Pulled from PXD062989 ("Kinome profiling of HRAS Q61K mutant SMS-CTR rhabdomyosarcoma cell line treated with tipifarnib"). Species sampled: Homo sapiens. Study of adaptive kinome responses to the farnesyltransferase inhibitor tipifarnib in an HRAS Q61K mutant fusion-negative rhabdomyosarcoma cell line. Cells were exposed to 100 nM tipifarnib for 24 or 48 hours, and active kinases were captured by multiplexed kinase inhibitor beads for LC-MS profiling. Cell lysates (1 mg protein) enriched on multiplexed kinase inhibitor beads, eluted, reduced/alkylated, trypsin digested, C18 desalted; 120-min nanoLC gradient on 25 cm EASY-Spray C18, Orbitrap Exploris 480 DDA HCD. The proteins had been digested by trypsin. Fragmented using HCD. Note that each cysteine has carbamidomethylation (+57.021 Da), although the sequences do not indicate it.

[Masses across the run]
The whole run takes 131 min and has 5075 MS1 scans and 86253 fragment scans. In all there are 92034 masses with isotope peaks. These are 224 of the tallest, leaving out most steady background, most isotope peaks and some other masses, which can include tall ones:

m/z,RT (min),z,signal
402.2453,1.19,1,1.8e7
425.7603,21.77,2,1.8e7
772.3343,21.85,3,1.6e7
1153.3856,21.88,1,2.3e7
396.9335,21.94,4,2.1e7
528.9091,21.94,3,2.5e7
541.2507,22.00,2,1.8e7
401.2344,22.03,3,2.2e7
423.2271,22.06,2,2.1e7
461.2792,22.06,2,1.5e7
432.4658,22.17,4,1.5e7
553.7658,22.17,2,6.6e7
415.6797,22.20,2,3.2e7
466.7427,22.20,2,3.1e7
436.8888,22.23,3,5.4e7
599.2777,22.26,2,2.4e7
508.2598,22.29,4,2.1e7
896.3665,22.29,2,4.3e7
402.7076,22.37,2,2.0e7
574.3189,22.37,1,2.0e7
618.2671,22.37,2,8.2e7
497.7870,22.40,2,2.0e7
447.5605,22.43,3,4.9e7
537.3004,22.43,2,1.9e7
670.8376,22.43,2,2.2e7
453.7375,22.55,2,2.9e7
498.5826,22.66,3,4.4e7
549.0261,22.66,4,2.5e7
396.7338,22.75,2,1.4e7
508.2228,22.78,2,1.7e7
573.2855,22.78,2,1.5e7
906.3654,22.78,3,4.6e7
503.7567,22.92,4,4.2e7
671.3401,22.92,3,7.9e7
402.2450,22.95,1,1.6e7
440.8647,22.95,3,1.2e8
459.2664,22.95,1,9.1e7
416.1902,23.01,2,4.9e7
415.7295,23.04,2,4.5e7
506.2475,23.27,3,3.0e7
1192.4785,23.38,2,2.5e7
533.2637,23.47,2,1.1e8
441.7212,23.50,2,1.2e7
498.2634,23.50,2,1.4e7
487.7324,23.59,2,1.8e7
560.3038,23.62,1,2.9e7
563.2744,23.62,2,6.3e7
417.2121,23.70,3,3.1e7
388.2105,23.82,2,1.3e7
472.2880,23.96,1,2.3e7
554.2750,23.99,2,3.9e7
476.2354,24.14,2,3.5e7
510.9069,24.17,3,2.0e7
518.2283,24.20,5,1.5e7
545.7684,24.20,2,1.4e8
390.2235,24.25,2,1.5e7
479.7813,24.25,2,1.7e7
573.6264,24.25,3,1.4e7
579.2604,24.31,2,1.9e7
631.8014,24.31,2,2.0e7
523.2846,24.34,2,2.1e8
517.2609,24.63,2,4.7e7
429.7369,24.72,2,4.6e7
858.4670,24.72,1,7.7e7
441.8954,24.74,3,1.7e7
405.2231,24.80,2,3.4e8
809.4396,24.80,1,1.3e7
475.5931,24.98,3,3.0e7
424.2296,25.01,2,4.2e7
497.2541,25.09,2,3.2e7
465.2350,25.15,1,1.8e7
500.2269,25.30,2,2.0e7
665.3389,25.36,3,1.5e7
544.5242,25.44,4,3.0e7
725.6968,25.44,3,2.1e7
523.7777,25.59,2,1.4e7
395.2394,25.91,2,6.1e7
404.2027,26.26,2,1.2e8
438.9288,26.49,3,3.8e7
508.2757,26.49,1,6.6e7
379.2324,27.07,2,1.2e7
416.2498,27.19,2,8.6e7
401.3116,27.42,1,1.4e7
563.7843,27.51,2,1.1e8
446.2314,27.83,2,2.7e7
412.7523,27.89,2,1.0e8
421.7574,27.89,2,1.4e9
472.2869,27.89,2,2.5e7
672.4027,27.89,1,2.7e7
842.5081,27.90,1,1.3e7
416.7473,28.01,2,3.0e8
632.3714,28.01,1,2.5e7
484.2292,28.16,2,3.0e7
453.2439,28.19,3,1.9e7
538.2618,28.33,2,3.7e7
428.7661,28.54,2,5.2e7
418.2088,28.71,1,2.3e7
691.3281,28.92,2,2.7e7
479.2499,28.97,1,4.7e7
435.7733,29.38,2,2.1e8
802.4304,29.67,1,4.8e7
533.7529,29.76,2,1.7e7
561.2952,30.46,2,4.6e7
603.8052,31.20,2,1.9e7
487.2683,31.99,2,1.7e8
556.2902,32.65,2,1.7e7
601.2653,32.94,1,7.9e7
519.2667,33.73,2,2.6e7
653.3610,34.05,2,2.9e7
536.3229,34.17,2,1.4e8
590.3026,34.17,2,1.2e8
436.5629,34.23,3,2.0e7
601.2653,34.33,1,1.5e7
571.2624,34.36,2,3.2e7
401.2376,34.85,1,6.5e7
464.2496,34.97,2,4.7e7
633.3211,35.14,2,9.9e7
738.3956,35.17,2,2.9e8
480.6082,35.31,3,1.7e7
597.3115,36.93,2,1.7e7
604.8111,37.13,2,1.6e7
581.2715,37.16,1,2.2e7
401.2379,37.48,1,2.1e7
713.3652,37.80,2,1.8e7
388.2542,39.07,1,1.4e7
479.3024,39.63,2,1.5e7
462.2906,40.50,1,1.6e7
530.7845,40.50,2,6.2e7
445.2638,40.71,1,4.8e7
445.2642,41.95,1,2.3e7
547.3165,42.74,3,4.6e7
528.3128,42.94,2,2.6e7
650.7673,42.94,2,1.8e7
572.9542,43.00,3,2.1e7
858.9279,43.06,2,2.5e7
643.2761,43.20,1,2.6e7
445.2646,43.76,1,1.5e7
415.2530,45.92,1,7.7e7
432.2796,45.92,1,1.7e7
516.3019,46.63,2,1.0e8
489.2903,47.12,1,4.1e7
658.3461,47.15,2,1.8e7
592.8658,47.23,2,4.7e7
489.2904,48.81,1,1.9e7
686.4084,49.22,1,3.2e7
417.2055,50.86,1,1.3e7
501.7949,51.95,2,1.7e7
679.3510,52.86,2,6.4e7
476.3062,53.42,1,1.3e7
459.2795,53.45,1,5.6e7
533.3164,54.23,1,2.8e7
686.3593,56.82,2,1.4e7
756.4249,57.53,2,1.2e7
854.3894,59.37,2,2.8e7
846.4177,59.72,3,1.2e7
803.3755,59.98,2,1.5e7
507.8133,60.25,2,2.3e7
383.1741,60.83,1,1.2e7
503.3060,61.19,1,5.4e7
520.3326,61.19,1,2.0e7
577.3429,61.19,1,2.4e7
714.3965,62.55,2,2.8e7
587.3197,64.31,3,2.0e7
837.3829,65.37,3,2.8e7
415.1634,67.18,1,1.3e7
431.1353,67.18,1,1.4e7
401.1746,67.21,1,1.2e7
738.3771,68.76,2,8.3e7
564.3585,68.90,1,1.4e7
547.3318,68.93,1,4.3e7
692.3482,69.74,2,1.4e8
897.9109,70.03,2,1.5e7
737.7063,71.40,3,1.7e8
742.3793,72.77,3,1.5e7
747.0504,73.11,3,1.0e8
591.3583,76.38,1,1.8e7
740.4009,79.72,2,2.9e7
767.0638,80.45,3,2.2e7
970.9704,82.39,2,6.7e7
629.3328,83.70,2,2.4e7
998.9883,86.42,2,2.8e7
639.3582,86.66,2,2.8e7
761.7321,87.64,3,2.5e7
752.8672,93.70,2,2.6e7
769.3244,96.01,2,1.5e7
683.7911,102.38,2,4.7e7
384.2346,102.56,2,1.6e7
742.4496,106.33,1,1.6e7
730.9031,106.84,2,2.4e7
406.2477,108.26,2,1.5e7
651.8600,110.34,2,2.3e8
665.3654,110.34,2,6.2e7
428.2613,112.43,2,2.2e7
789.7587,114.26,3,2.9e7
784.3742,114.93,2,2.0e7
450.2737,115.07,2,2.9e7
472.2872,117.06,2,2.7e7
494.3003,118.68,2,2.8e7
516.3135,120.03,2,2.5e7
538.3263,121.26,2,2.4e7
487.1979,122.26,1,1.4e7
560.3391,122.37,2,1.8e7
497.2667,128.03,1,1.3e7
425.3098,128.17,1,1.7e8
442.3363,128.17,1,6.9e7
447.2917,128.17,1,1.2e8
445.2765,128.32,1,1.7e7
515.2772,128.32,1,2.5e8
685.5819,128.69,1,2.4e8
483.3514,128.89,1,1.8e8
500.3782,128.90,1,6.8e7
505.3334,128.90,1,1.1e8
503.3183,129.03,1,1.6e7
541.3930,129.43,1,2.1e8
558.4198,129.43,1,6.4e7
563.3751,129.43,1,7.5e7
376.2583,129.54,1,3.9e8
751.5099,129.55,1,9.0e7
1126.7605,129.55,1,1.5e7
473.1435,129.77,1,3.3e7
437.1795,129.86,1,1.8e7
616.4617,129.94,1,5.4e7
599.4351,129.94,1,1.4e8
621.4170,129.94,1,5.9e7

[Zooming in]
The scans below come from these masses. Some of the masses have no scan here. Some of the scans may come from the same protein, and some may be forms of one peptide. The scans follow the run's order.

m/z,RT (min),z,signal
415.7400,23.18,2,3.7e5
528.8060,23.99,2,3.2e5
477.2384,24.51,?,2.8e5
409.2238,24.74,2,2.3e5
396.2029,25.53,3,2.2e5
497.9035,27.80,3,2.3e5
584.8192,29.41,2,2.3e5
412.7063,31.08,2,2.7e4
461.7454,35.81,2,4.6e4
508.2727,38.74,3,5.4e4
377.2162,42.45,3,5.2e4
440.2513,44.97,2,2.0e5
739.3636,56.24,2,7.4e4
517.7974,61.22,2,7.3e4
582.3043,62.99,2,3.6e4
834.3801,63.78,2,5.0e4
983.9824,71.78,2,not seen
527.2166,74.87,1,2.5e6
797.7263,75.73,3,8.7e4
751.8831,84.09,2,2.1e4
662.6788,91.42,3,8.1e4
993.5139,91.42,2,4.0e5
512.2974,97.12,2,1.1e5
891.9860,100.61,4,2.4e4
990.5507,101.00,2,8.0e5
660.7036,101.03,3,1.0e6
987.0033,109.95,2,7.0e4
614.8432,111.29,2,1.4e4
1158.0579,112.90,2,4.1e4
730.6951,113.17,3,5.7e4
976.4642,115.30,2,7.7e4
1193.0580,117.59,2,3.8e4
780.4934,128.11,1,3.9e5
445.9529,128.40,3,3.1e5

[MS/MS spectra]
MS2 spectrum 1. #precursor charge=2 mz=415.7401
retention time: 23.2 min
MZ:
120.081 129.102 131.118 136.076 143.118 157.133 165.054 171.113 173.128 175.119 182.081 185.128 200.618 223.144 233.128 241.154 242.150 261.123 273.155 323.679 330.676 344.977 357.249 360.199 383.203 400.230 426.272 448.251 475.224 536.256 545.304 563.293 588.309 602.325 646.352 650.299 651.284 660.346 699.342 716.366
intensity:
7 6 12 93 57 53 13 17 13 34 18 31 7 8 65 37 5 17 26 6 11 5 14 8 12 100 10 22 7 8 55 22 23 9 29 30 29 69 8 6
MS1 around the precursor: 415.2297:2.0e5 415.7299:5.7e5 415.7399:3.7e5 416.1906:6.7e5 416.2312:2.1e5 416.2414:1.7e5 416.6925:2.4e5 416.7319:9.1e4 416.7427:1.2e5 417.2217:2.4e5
Matched peaks: a2+ (157.133), y1+ (175.119), b2+ (185.128), y5++ (273.155), y6++ (323.679), y4+ (448.251), y5+ (545.304), y6+ (646.352)
Top hit: AITPSVSR, 95%
Protein: Keratin, type II cytoskeletal 5 (KRT5, P13647) (or a close relative), a common contaminant

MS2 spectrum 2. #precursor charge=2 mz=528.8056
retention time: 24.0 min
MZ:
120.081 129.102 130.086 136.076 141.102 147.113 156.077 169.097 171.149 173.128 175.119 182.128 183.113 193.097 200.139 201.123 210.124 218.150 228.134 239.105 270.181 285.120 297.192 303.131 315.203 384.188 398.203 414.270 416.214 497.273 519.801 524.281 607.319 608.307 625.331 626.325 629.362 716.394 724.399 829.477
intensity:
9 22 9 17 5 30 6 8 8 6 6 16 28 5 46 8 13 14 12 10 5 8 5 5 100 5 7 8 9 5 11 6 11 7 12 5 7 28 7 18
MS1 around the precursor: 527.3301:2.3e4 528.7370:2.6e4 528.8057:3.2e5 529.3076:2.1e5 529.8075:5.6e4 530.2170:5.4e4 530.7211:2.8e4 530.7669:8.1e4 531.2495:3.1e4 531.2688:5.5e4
Matched peaks: y1-H2O+ (129.102), y1-NH3+ (130.086), int. PA-CO (141.102), y1+ (147.113), int. PA (169.097), a2+ (200.139), y2-NH3+ (201.123), b2-H2O+ (210.124), y2+ (218.150), b2+ (228.134), int. SNT-H2O (285.120), y3-H2O+ (297.192), int. SNT (303.131), y3+ (315.203), y4+ (414.270), int. LSNT (416.214), precursor-H2O++ (519.801), b5-H2O+ (524.281), b6-H2O+ (625.331), y6+ (629.362), y7+ (716.394), b7-H2O+ (724.399), y8+ (829.477)
Top hit: QVLSNTVPAK, 99%
Protein: Kappa-casein (CSN3, P02668, Bos taurus), a common contaminant

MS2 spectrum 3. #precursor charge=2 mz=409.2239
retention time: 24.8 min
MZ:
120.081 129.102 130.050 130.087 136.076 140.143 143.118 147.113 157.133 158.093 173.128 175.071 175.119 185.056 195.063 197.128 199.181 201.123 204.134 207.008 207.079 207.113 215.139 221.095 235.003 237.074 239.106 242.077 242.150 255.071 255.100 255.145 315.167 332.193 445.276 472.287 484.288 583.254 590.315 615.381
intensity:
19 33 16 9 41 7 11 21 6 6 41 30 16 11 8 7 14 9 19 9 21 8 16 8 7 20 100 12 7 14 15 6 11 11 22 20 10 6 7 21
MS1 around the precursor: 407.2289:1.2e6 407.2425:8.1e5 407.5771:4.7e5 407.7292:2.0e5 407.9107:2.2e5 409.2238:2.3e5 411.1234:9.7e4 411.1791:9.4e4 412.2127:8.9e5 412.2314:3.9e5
Matched peaks: y1-H2O+ (129.102), y1-NH3+ (130.087), y1+ (147.113), a2+ (175.071), b2-H2O+ (185.056), y2+ (204.134), b3-H2O+ (242.077), y3-NH3+ (315.167), y3+ (332.193), y4+ (445.276), y6+ (615.381)
Top hit: DSGLLQGK, 99%
Protein: Ribosyldihydronicotinamide dehydrogenase [quinone] (NQO2, P16083)

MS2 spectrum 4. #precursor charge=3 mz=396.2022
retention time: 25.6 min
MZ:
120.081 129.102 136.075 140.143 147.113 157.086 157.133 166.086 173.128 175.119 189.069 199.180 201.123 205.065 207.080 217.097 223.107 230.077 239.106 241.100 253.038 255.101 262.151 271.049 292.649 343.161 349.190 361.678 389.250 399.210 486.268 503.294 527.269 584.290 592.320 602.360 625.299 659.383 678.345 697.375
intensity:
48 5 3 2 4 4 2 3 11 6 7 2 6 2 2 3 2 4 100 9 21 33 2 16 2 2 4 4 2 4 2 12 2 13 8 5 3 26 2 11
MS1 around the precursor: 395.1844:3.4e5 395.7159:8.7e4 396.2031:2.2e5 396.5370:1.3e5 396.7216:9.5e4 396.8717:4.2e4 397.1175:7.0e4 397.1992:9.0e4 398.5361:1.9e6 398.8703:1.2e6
Matched peaks: imm F (120.081), y1+ (175.119), y2+ (262.151), y5++ (292.649), int. NDI (343.161), y6++ (349.190), y3+ (399.210), y4+ (527.269), y5+ (584.290), y6+ (697.375)
Top hit: FNDILGQHSR, 90%
Protein: Casein kinase II subunit alpha' (CSNK2A2, P19784)

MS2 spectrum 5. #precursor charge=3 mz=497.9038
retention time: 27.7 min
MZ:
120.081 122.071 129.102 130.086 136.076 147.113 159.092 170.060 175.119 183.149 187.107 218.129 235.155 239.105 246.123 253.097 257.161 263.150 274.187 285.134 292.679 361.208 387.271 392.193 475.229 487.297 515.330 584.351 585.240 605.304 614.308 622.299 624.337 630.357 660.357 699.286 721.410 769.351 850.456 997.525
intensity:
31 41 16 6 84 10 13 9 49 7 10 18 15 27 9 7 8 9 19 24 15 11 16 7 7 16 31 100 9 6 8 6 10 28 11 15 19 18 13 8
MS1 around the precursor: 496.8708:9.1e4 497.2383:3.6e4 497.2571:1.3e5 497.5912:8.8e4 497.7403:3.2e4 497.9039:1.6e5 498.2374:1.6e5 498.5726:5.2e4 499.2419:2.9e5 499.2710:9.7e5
Matched peaks: imm F (120.081), imm Y (136.076), y1+ (175.119), y2-NH3+ (257.161), y2+ (274.187), b2+ (285.134), y3+ (387.271), y4+ (515.330), b5+ (585.240), y5+ (630.357), b6+ (699.286)
Top hit: FHGQDNYDQLVR, 99%
Protein: Casein kinase II subunit alpha' (CSNK2A2, P19784)

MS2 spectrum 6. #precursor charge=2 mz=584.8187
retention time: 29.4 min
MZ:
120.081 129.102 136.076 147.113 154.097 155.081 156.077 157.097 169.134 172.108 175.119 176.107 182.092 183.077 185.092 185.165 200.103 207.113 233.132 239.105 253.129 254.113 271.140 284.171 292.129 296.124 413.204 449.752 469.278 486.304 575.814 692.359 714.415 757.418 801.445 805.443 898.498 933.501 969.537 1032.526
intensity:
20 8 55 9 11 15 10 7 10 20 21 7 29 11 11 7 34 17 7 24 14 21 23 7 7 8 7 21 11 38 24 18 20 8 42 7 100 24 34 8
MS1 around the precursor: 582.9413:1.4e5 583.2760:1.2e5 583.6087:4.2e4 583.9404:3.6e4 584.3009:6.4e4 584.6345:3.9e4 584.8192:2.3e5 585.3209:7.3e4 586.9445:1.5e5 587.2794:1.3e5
Matched peaks: int. PS-CO (157.097), a2+ (172.108), y1+ (175.119), b2-H2O+ (182.092), b2-NH3+ (183.077), int. PS (185.092), b2+ (200.103), b3-H2O+ (253.129), b3-NH3+ (254.113), b3+ (271.140), int. PSEV (413.204), y8++ (449.752), y4-NH3+ (469.278), y4+ (486.304), precursor-H2O++ (575.814), y6+ (714.415), y7+ (801.445), y8+ (898.498), y9+ (969.537)
Top hit: QAAPSEVPTLR, 99%
Protein: Ephrin type-B receptor 3 (EPHB3, P54753)

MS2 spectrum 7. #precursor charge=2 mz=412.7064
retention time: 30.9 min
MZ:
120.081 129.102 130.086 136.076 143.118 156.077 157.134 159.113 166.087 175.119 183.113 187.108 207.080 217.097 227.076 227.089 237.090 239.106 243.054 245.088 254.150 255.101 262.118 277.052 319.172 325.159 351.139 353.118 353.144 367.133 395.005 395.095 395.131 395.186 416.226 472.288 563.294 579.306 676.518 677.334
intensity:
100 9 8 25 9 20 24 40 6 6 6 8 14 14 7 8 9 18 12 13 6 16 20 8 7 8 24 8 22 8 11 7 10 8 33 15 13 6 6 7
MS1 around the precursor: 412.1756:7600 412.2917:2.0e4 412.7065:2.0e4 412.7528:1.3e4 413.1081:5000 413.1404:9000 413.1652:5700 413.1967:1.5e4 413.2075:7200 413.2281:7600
Matched peaks: imm F (120.081), y1+ (175.119), b2+ (262.118), y3+ (319.172), y4+ (416.226), y5+ (563.294), y6+ (677.334)
Top hit: FNFPSGR, 98%
Protein: Serine/threonine-protein kinase LATS1 (LATS1, O95835)

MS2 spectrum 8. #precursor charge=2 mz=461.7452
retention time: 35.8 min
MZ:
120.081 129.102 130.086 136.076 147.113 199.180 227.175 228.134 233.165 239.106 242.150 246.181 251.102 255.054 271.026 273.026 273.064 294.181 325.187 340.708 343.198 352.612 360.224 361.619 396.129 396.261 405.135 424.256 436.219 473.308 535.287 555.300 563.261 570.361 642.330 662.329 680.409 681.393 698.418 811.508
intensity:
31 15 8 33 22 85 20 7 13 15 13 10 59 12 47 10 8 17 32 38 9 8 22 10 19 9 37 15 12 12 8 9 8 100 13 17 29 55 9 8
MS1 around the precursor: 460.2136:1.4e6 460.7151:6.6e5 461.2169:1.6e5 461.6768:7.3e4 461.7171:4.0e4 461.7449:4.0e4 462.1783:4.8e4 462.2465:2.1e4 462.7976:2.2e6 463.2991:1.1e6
Matched peaks: imm F (120.081), a2+ (233.165), b3+ (360.224), y4+ (563.261), y5+ (662.329)
Top hit: FLVEQMR, 80%
Protein: Phosphatidylinositol 4,5-bisphosphate 3-kinase catalytic subunit alpha isoform (PIK3CA, P42336), if the peptide is right

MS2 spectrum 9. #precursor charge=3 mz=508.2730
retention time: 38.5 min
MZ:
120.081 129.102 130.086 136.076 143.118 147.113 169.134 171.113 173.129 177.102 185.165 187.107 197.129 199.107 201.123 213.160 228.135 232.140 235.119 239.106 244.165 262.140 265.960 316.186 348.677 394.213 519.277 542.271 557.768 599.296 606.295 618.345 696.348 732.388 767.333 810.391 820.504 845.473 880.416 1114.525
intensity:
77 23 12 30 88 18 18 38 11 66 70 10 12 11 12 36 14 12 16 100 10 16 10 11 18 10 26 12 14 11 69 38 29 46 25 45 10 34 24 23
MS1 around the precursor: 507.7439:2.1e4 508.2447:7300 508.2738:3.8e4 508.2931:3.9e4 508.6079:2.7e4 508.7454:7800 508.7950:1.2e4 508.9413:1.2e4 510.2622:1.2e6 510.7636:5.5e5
Matched peaks: imm Y (136.076), a2+ (185.165), b2+ (213.160), y2+ (232.140), y10++ (557.768), y11++ (606.295), y7+ (767.333), y8+ (880.416), y10+ (1114.525)
Top hit: IVVPPHLGYGEEGR, 90%
Protein: Peptidyl-prolyl cis-trans isomerase FKBP9 (FKBP9, O95302)

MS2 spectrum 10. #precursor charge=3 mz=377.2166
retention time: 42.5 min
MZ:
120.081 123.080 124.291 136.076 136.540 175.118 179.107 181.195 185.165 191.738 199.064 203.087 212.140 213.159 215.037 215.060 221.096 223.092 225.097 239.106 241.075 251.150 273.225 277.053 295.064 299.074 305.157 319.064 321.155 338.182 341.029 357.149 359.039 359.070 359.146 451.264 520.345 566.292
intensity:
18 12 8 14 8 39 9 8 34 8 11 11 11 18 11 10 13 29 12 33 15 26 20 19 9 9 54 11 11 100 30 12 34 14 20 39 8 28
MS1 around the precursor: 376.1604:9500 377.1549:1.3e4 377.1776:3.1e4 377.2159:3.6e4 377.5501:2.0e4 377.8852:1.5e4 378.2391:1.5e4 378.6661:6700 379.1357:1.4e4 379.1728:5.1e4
Matched peaks: imm Y (136.076), y1+ (175.118), b2+ (251.150), y2-NH3+ (321.155), b3+ (338.182), b4+ (451.264), b5+ (566.292)
Top hit: LHSLDLIYR, 99%
Protein: cAMP-dependent protein kinase catalytic subunit alpha (PRKACA, P17612) (or a close relative)

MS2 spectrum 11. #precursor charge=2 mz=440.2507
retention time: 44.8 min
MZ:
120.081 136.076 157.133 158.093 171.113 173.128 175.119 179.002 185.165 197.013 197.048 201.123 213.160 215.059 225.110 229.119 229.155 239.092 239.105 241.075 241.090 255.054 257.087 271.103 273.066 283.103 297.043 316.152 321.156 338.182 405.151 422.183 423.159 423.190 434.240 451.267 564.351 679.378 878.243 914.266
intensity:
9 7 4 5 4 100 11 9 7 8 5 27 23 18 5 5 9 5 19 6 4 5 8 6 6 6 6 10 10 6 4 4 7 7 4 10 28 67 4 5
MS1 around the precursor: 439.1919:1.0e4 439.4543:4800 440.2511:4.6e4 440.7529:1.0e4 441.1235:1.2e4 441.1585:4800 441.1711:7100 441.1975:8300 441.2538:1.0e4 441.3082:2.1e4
Relative to scan 10, the neutral mass is about 250.14 Da lighter. The peaks in common include scan 10's y1+. Shifted by that mass: scan 10's b4+ to 201.123 (b2+ here), b5+ to 316.152 (b3+ here).
Matched peaks: imm Y (136.076), y1-NH3+ (158.093), a2+ (173.128), y1+ (175.119), b2+ (201.123), int. LD (229.119), b3+ (316.152), y2-NH3+ (321.156), y2+ (338.182), y3-NH3+ (434.240), y3+ (451.267), y4+ (564.351), y5+ (679.378)
Top hit: SLDLIYR, 99%
Protein: cAMP-dependent protein kinase catalytic subunit alpha (PRKACA, P17612) (or a close relative)

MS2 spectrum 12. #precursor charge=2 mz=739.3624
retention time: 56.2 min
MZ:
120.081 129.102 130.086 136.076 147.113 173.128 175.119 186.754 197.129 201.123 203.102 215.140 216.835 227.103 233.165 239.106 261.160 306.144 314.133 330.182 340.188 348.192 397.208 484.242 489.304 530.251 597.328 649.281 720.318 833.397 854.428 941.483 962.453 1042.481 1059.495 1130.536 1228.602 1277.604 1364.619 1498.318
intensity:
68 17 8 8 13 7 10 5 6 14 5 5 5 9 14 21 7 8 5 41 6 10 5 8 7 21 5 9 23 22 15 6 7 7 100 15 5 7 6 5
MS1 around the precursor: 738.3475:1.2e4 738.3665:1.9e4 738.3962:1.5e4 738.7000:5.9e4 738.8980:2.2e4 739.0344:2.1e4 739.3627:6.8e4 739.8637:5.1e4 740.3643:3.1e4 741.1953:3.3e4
Matched peaks: imm F (120.081), a2+ (173.128), y1+ (175.119), b2+ (201.123), int. PE (227.103), int. SFA (306.144), b3-H2O+ (330.182), int. PEI (340.188), b3+ (348.192), y9++ (530.251), y5+ (649.281), y6+ (720.318), y7+ (833.397), y8+ (962.453), y9-NH3+ (1042.481), y9+ (1059.495), y10+ (1130.536), y11+ (1277.604), y12+ (1364.619)
Top hit: ISFAPEIASEEER, 99%
Protein: Ribosyldihydronicotinamide dehydrogenase [quinone] (NQO2, P16083)

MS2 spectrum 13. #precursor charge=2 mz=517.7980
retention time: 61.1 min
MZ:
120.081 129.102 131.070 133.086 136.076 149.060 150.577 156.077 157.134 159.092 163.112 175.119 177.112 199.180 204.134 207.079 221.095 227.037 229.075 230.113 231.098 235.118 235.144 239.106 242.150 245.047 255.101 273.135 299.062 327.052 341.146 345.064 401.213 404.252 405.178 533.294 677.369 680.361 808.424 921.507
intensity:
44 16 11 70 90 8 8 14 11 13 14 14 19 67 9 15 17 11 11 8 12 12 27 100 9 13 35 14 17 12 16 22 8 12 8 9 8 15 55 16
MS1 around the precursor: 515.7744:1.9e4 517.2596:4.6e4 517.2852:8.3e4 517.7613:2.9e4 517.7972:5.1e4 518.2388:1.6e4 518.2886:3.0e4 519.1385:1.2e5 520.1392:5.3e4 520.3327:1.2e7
Matched peaks: imm F (120.081), y1-H2O+ (129.102), a2+ (199.180), y2+ (204.134), int. LGA (242.150), y4+ (404.252), int. GAFE (405.178), y5+ (533.294), y6+ (680.361), y8+ (808.424), y9+ (921.507)
Top hit: LLGAFESLGK, 99%
Protein: Proteasome adapter and scaffold protein ECM29 (ECPAS, Q5VYK3)

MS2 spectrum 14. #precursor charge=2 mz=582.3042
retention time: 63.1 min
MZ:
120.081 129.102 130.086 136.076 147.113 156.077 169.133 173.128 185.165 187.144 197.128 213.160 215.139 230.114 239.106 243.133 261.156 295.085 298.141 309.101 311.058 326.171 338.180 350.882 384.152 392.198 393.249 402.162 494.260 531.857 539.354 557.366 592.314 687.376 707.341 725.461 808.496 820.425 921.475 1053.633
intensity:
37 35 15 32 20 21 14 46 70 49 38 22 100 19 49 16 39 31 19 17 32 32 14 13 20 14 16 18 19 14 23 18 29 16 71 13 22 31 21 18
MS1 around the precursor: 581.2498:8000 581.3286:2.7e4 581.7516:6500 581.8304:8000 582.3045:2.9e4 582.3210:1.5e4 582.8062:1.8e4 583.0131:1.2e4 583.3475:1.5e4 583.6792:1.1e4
Matched peaks: y1-H2O+ (129.102), y1-NH3+ (130.086), y1+ (147.113), a2+ (215.139), b2+ (243.133), y2+ (261.156), b3-H2O+ (326.171), y3+ (392.198), y5+ (592.314), y6+ (707.341), y7+ (820.425), y8+ (921.475)
Top hit: ELTIDSIMNK, 99%
Protein: Dual specificity protein kinase TTK (TTK, P33981)

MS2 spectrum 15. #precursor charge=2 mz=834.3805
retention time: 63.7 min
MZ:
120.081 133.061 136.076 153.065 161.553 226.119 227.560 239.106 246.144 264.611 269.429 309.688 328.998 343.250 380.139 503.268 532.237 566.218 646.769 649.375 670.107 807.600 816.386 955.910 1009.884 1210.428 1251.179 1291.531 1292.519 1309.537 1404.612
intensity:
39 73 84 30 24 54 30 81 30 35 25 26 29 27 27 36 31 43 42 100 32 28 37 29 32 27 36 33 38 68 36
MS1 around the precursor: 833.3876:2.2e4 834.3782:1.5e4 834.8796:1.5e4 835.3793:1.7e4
Matched peaks: y2+ (133.061), imm Y (136.076), y3+ (246.144), b3+ (380.139), b5+ (566.218), b12-H2O+ (1291.531), b12+ (1309.537), b13-H2O+ (1404.612)
Top hit: SYEGEEDTPMGLLLGG, 80%
Protein: Ubiquitin carboxyl-terminal hydrolase 47 (USP47, Q96K76), if the peptide is right

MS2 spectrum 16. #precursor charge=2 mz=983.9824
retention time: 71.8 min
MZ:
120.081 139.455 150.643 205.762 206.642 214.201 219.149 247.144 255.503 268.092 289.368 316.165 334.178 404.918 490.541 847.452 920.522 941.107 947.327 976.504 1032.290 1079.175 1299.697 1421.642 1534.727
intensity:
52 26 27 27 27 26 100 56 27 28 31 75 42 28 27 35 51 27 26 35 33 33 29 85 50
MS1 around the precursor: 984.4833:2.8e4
Matched peaks: imm F (120.081), a2+ (219.149), b2+ (247.144), b3-H2O+ (316.165), b3+ (334.178), y8+ (847.452), y9+ (976.504), y13+ (1421.642), y14+ (1534.727)
Top hit: FVSVLSENDELSQDVASK, 90%
Protein: Proteasome adapter and scaffold protein ECM29 (ECPAS, Q5VYK3)

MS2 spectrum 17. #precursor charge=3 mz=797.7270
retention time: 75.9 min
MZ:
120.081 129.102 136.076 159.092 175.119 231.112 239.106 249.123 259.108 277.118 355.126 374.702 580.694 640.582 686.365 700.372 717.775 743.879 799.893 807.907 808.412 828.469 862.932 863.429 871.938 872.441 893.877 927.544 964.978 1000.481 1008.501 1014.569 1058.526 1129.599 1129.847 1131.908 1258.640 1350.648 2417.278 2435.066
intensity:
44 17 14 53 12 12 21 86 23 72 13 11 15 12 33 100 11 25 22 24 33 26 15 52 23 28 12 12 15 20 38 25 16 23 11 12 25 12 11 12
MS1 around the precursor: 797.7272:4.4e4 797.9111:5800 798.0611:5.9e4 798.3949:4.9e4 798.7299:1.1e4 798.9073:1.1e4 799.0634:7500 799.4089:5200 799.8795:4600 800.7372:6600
Matched peaks: imm F (120.081), imm W (159.092), y1+ (175.119), a2+ (249.123), b2-H2O+ (259.108), b2+ (277.118), y12++ (686.365), y6+ (700.372), y13++ (743.879), y14++ (807.907), y14++ M+1 (808.412), y7+ (828.469), y15-H2O++ (862.932), y15-NH3++ (863.429), y15++ (871.938), y15++ M+1 (872.441), y8+ (927.544), y16++ (964.978), b17-H2O++ (1000.481), y17++ (1008.501), y9+ (1014.569), y10+ (1129.599), y11+ (1258.640)
Top hit: EFVSWQQDLEDSVKPTQQAR, 99%
Protein: 5'-AMP-activated protein kinase subunit beta-2 (PRKAB2, O43741)

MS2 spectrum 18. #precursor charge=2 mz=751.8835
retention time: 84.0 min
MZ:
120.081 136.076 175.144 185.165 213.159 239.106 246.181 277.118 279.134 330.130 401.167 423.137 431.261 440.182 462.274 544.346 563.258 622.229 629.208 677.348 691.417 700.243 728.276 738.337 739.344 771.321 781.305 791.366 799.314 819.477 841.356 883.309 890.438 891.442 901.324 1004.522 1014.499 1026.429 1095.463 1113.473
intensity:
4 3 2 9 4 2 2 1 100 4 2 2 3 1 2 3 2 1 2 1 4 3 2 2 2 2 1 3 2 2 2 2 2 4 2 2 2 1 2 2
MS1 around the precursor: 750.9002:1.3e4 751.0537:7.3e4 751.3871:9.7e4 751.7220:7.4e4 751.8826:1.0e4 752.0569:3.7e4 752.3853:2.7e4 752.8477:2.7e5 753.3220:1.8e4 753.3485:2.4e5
Matched peaks: imm F (120.081), imm Y (136.076), a2+ (185.165), b2+ (213.159), y9-H2O++ (563.258), y6+ (738.337), y8+ (1014.499)
Top hit: LVFEYINNTDFK, 40%
Protein: Casein kinase II subunit alpha' (CSNK2A2, P19784), if the peptide is right

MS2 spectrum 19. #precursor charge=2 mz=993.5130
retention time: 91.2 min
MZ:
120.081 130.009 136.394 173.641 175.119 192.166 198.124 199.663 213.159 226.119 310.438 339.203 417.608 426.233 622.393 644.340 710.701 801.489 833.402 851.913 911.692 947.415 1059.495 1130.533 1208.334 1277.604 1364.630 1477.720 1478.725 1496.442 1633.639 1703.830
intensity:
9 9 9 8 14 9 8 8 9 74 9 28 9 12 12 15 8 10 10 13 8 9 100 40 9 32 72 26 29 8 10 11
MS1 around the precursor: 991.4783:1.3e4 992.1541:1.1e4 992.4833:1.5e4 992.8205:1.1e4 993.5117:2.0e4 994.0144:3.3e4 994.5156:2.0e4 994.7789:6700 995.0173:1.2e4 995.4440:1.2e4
Against scan 12, this peptide measures about 508.30 Da heavier. The peaks in common include that scan's y1+, y7+, y9+, y10+, y11+ and y12+.
Matched peaks: imm F (120.081), y1+ (175.119), int. PQ-CO (198.124), b2+ (213.159), int. PQ (226.119), int. PQI (339.203), int. PQIS (426.233), b6+ (622.393), int. PQISFA (644.340), y7+ (833.402), y15++ (851.913), y9+ (1059.495), y10+ (1130.533), y11+ (1277.604), y12+ (1364.630), y13+ (1477.720), y13+ M+1 (1478.725)
Top hit: VLAPQISFAPEIASEEER, 99%
Protein: Ribosyldihydronicotinamide dehydrogenase [quinone] (NQO2, P16083)

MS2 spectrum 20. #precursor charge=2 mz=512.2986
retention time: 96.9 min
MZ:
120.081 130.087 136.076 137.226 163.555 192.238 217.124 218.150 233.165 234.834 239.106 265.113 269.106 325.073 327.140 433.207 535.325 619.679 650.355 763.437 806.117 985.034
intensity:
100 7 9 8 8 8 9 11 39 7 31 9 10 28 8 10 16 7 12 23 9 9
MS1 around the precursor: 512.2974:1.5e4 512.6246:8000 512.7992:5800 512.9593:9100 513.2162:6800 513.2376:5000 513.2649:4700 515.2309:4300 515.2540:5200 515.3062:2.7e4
Matched peaks: imm F (120.081), y1-NH3+ (130.087), y2+ (218.150), a2+ (233.165), int. DAVF (433.207), y5+ (535.325), y6+ (650.355), y7+ (763.437)
Top hit: FLLDAVFAK, 99%
Protein: Ubiquitin carboxyl-terminal hydrolase 47 (USP47, Q96K76)

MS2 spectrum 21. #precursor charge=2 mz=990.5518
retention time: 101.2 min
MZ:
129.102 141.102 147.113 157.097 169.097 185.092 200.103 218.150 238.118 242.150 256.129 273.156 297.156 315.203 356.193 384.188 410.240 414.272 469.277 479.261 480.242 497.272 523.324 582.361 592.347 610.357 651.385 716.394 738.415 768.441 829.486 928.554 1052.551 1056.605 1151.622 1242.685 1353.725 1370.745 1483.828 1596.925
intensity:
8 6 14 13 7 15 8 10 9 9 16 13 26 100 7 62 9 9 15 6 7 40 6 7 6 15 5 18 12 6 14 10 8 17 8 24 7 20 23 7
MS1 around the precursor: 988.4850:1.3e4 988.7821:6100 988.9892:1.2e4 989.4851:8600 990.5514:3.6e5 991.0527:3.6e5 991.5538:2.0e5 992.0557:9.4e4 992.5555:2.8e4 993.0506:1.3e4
Relative to scan 2, the neutral mass is about 923.49 Da heavier. Recurring here: scan 2's y1+, y2+, y3+, y4+, y7+ and y8+. Shifted by that mass: that scan's b2+ to 1151.622 (b10+ here).
Matched peaks: y1-H2O+ (129.102), int. PA-CO (141.102), y1+ (147.113), a2+ (157.097), int. PA (169.097), b2+ (185.092), int. AQ (200.103), y2+ (218.150), b3-H2O+ (238.118), int. QI (242.150), b3+ (256.129), int. PAQ (297.156), y3+ (315.203), a4+ (356.193), b4+ (384.188), int. PAQI (410.240), y4+ (414.272), a5+ (469.277), b5-H2O+ (479.261), b5-NH3+ (480.242), b5+ (497.272), int. PAQIL (523.324), a6+ (582.361), b6-H2O+ (592.347), b6+ (610.357), int. PAQILQ (651.385), y7+ (716.394), b7+ (738.415), y8+ (829.486), y9+ (928.554), b9+ (1052.551), y10+ (1056.605), b10+ (1151.622), y11+ (1242.685), y12-NH3+ (1353.725), y12+ (1370.745), y13+ (1483.828), y14+ (1596.925)
Top hit: SPAQILQWQVLSNTVPAK, 99%
Protein: Kappa-casein (CSN3, P02668, Bos taurus), a common contaminant

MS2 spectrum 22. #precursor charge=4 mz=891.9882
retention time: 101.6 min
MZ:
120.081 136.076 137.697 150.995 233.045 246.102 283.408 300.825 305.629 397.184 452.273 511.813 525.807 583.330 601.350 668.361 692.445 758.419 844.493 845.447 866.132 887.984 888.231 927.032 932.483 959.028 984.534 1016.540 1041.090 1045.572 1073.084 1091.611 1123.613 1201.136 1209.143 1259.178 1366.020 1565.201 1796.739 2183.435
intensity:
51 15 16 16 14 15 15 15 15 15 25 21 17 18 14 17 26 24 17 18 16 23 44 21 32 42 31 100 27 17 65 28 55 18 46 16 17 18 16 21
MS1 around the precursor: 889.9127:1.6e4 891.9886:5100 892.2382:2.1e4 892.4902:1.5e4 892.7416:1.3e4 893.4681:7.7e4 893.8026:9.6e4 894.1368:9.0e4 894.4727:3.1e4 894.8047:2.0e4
Matched peaks: no ion series assigned
Top hit: unassigned

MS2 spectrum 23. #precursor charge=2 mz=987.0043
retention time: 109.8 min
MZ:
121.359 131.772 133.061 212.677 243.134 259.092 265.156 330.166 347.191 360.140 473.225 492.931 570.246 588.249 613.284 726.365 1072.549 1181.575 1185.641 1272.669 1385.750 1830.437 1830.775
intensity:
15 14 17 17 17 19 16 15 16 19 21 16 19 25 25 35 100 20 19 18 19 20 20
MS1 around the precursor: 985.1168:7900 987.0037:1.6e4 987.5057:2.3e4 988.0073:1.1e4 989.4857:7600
Matched peaks: int. EL (243.134), int. EE (259.092), b3+ (330.166), y3+ (347.191), int. TEE (360.140), int. TEEL (473.225), b5-H2O+ (570.246), b5+ (588.249), int. PDISAE (613.284), y10+ (1072.549), y11+ (1185.641), y12+ (1272.669), y13+ (1385.750)
Top hit: LDTEELSLPDISAEIAEK, 90%
Protein: Choline kinase alpha (CHKA, P35790)

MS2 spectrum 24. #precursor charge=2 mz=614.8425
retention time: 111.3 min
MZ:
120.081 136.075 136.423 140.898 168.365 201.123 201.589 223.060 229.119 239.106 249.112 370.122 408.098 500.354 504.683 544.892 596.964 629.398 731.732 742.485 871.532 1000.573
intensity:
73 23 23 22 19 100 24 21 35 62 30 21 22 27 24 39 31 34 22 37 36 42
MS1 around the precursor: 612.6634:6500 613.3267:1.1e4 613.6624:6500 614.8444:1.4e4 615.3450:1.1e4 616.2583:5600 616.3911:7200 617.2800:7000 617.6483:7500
Matched peaks: a2+ (201.123), b2+ (229.119), y4+ (500.354), y5+ (629.398), y6+ (742.485), y7+ (871.532), y8+ (1000.573)
Top hit: DLEELEVILR, 99%
Protein: Regulator of microtubule dynamics protein 3 (RMDN3, Q96TC7)

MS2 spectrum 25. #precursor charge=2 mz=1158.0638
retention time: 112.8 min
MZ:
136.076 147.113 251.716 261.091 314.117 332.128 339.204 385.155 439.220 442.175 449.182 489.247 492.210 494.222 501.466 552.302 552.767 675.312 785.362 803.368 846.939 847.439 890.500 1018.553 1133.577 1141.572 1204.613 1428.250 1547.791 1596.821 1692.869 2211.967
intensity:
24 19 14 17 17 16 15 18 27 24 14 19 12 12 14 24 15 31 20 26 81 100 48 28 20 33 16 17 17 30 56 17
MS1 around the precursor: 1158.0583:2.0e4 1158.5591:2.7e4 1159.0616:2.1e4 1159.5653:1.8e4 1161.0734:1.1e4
Matched peaks: imm Y (136.076), y1+ (147.113), b2+ (261.091), b3-H2O+ (314.117), b3+ (332.128), int. QPI (339.204), b4-H2O+ (385.155), y3+ (439.220), b5-H2O+ (442.175), int. PPFF (489.247), y4+ (552.302), int. PPFFAD (675.312), y14++ (846.939), y14++ M+1 (847.439), y7+ (890.500), y8+ (1018.553), y9+ (1133.577), y10+ (1204.613), y14+ (1692.869)
Top hit: EMAAGYPPFFADQPIQIYEK, 90%
Protein: cAMP-dependent protein kinase catalytic subunit alpha (PRKACA, P17612) (or a close relative)

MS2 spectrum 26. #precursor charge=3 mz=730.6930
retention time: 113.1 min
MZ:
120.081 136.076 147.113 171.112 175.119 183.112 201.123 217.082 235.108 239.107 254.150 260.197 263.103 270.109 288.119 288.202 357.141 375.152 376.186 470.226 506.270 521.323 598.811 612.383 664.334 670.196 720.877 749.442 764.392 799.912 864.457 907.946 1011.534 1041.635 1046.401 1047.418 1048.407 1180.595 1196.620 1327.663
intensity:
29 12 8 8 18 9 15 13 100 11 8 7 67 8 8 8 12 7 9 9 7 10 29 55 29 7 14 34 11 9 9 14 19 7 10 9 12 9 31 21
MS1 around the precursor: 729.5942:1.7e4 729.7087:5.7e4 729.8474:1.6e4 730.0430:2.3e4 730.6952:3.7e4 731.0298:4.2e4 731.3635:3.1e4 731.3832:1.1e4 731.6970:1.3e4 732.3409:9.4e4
Matched peaks: imm F (120.081), y1+ (175.119), int. LS-H2O (183.112), int. LS (201.123), int. SE (217.082), a2+ (235.108), b2+ (263.103), int. SEA-H2O (270.109), int. SEA (288.119), y2+ (288.202), int. SEAS (375.152), b3+ (376.186), y8++ (506.270), y10++ (598.811), y5+ (612.383), y11++ (664.334), y12++ (720.877), y6+ (749.442), y13++ (764.392), y14++ (799.912), y7+ (864.457), y16++ (907.946), y8+ (1011.534), y10+ (1196.620), y11+ (1327.663)
Top hit: DFLSEASIMGQFDHPNIIR, 99%
Protein: Ephrin type-B receptor 3 (EPHB3, P54753) (or a close relative)

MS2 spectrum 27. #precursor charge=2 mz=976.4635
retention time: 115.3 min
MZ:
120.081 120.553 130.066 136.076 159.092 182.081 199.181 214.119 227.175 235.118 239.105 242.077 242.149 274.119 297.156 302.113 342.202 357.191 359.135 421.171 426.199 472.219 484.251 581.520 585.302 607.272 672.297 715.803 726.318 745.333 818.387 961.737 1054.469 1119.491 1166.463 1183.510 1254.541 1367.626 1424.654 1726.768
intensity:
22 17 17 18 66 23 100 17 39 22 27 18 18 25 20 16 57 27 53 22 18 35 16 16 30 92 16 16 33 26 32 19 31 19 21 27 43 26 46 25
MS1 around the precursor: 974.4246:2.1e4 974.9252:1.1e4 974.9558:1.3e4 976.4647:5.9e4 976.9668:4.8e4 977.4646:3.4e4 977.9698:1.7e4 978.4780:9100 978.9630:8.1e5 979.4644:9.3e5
Matched peaks: imm F (120.081), imm Y (136.076), imm W (159.092), y1+ (182.081), a2+ (199.181), b2+ (227.175), int. HP (235.118), int. GLA (242.149), int. DW-CO (274.119), int. PAQ (297.156), int. DW (302.113), b3+ (342.202), int. WGL (357.191), int. DWG (359.135), y3-H2O+ (421.171), int. PAQE (426.199), int. IDWG (472.219), b5+ (585.302), y5+ (607.272), y6-H2O+ (726.318), y8+ (1054.469), y9+ (1183.510), y10+ (1254.541), y11+ (1367.626), y12+ (1424.654)
Top hit: LIDWGLAEFYHPAQEY, 99%
Protein: Casein kinase II subunit alpha' (CSNK2A2, P19784)

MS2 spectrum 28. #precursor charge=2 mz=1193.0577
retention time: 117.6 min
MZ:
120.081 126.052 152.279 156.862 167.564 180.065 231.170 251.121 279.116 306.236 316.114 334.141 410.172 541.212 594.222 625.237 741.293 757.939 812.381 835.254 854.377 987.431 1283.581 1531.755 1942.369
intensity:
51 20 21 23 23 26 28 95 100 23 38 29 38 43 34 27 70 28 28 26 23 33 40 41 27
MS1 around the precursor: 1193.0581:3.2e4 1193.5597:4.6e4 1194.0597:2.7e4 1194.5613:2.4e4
Matched peaks: imm F (120.081), y2+ (231.170), a2+ (251.121), b2+ (279.116), int. DAE (316.114), int. FDA (334.141), int. FFD (410.172), b4+ (541.212), b6+ (741.293), b7+ (854.377), y14+ (1531.755)
Top hit: MFFDAELSQMQTHVSDTSVVL, 90%
Protein: Keratin, type II cytoskeletal 5 (KRT5, P13647) (or a close relative), a common contaminant

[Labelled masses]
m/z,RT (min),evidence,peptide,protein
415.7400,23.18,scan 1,AITPSVSR,"KRT5 (or a close relative), a contaminant"
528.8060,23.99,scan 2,QVLSNTVPAK,"CSN3 of Bos taurus, a contaminant"
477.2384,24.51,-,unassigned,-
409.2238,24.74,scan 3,DSGLLQGK,NQO2
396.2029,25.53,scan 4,FNDILGQHSR,CSNK2A2
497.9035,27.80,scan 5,FHGQDNYDQLVR,CSNK2A2
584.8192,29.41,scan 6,QAAPSEVPTLR,EPHB3
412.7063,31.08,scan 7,FNFPSGR,LATS1
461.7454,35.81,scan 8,FLVEQMR (uncertain),"PIK3CA, if the peptide is right"
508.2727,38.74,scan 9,IVVPPHLGYGEEGR,FKBP9
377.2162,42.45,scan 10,LHSLDLIYR,PRKACA (or a close relative)
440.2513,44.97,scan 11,SLDLIYR,PRKACA (or a close relative)
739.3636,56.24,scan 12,ISFAPEIASEEER,NQO2
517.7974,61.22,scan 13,LLGAFESLGK,ECPAS
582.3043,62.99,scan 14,ELTIDSIMNK,TTK
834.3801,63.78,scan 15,SYEGEEDTPMGLLLGG (uncertain),"USP47, if the peptide is right"
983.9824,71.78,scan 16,FVSVLSENDELSQDVASK,ECPAS
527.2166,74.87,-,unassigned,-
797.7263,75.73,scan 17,EFVSWQQDLEDSVKPTQQAR,PRKAB2
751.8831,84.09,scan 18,LVFEYINNTDFK (only a guess),"CSNK2A2, if the peptide is right"
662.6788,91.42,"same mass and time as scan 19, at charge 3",VLAPQISFAPEIASEEER,NQO2
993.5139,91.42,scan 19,VLAPQISFAPEIASEEER,NQO2
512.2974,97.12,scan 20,FLLDAVFAK,USP47
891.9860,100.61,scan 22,unassigned,-
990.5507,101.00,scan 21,SPAQILQWQVLSNTVPAK,"CSN3 of Bos taurus, a contaminant"
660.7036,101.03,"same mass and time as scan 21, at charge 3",SPAQILQWQVLSNTVPAK,"CSN3 of Bos taurus, a contaminant"
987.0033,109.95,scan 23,LDTEELSLPDISAEIAEK,CHKA
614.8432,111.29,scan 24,DLEELEVILR,RMDN3
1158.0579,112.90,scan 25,EMAAGYPPFFADQPIQIYEK,PRKACA (or a close relative)
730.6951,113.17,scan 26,DFLSEASIMGQFDHPNIIR,EPHB3 (or a close relative)
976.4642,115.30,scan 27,LIDWGLAEFYHPAQEY,CSNK2A2
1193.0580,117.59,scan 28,MFFDAELSQMQTHVSDTSVVL,"KRT5 (or a close relative), a contaminant"
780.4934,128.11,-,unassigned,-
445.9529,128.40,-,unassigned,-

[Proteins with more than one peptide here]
- Scans 1 and 28: 2 peptides of Keratin, type II cytoskeletal 5 (KRT5, P13647), a common contaminant. These scans cover residues 22-29 and 305-325 of its 590 residues.
- Scans 2 and 21: 2 peptides of Kappa-casein (CSN3, P02668, Bos taurus), a common contaminant. These scans cover residues 90-107 of its 190 residues.
- Scans 3, 12 and 19: 3 peptides of Ribosyldihydronicotinamide dehydrogenase [quinone] (NQO2, P16083). These scans cover residues 134-141 and 184-201 of its 231 residues.
- Scans 4, 5 and 27: 3 peptides of Casein kinase II subunit alpha' (CSNK2A2, P19784). These scans cover residues 174-189, 234-245 and 270-279 of its 350 residues. Scan 18 may belong here too.
- Scans 6 and 26: 2 peptides of Ephrin type-B receptor 3 (EPHB3, P54753). These scans cover residues 450-460 and 678-696 of its 998 residues. 1 of the peptides could also come from a close relative.
- Scans 10, 11 and 25: 3 peptides of cAMP-dependent protein kinase catalytic subunit alpha (PRKACA, P17612). These scans cover residues 158-166 and 231-250 of its 351 residues. Each could also come from a close relative.
- Scans 13 and 16: 2 peptides of Proteasome adapter and scaffold protein ECM29 (ECPAS, Q5VYK3). These scans cover residues 990-1007 and 1692-1701 of its 1845 residues.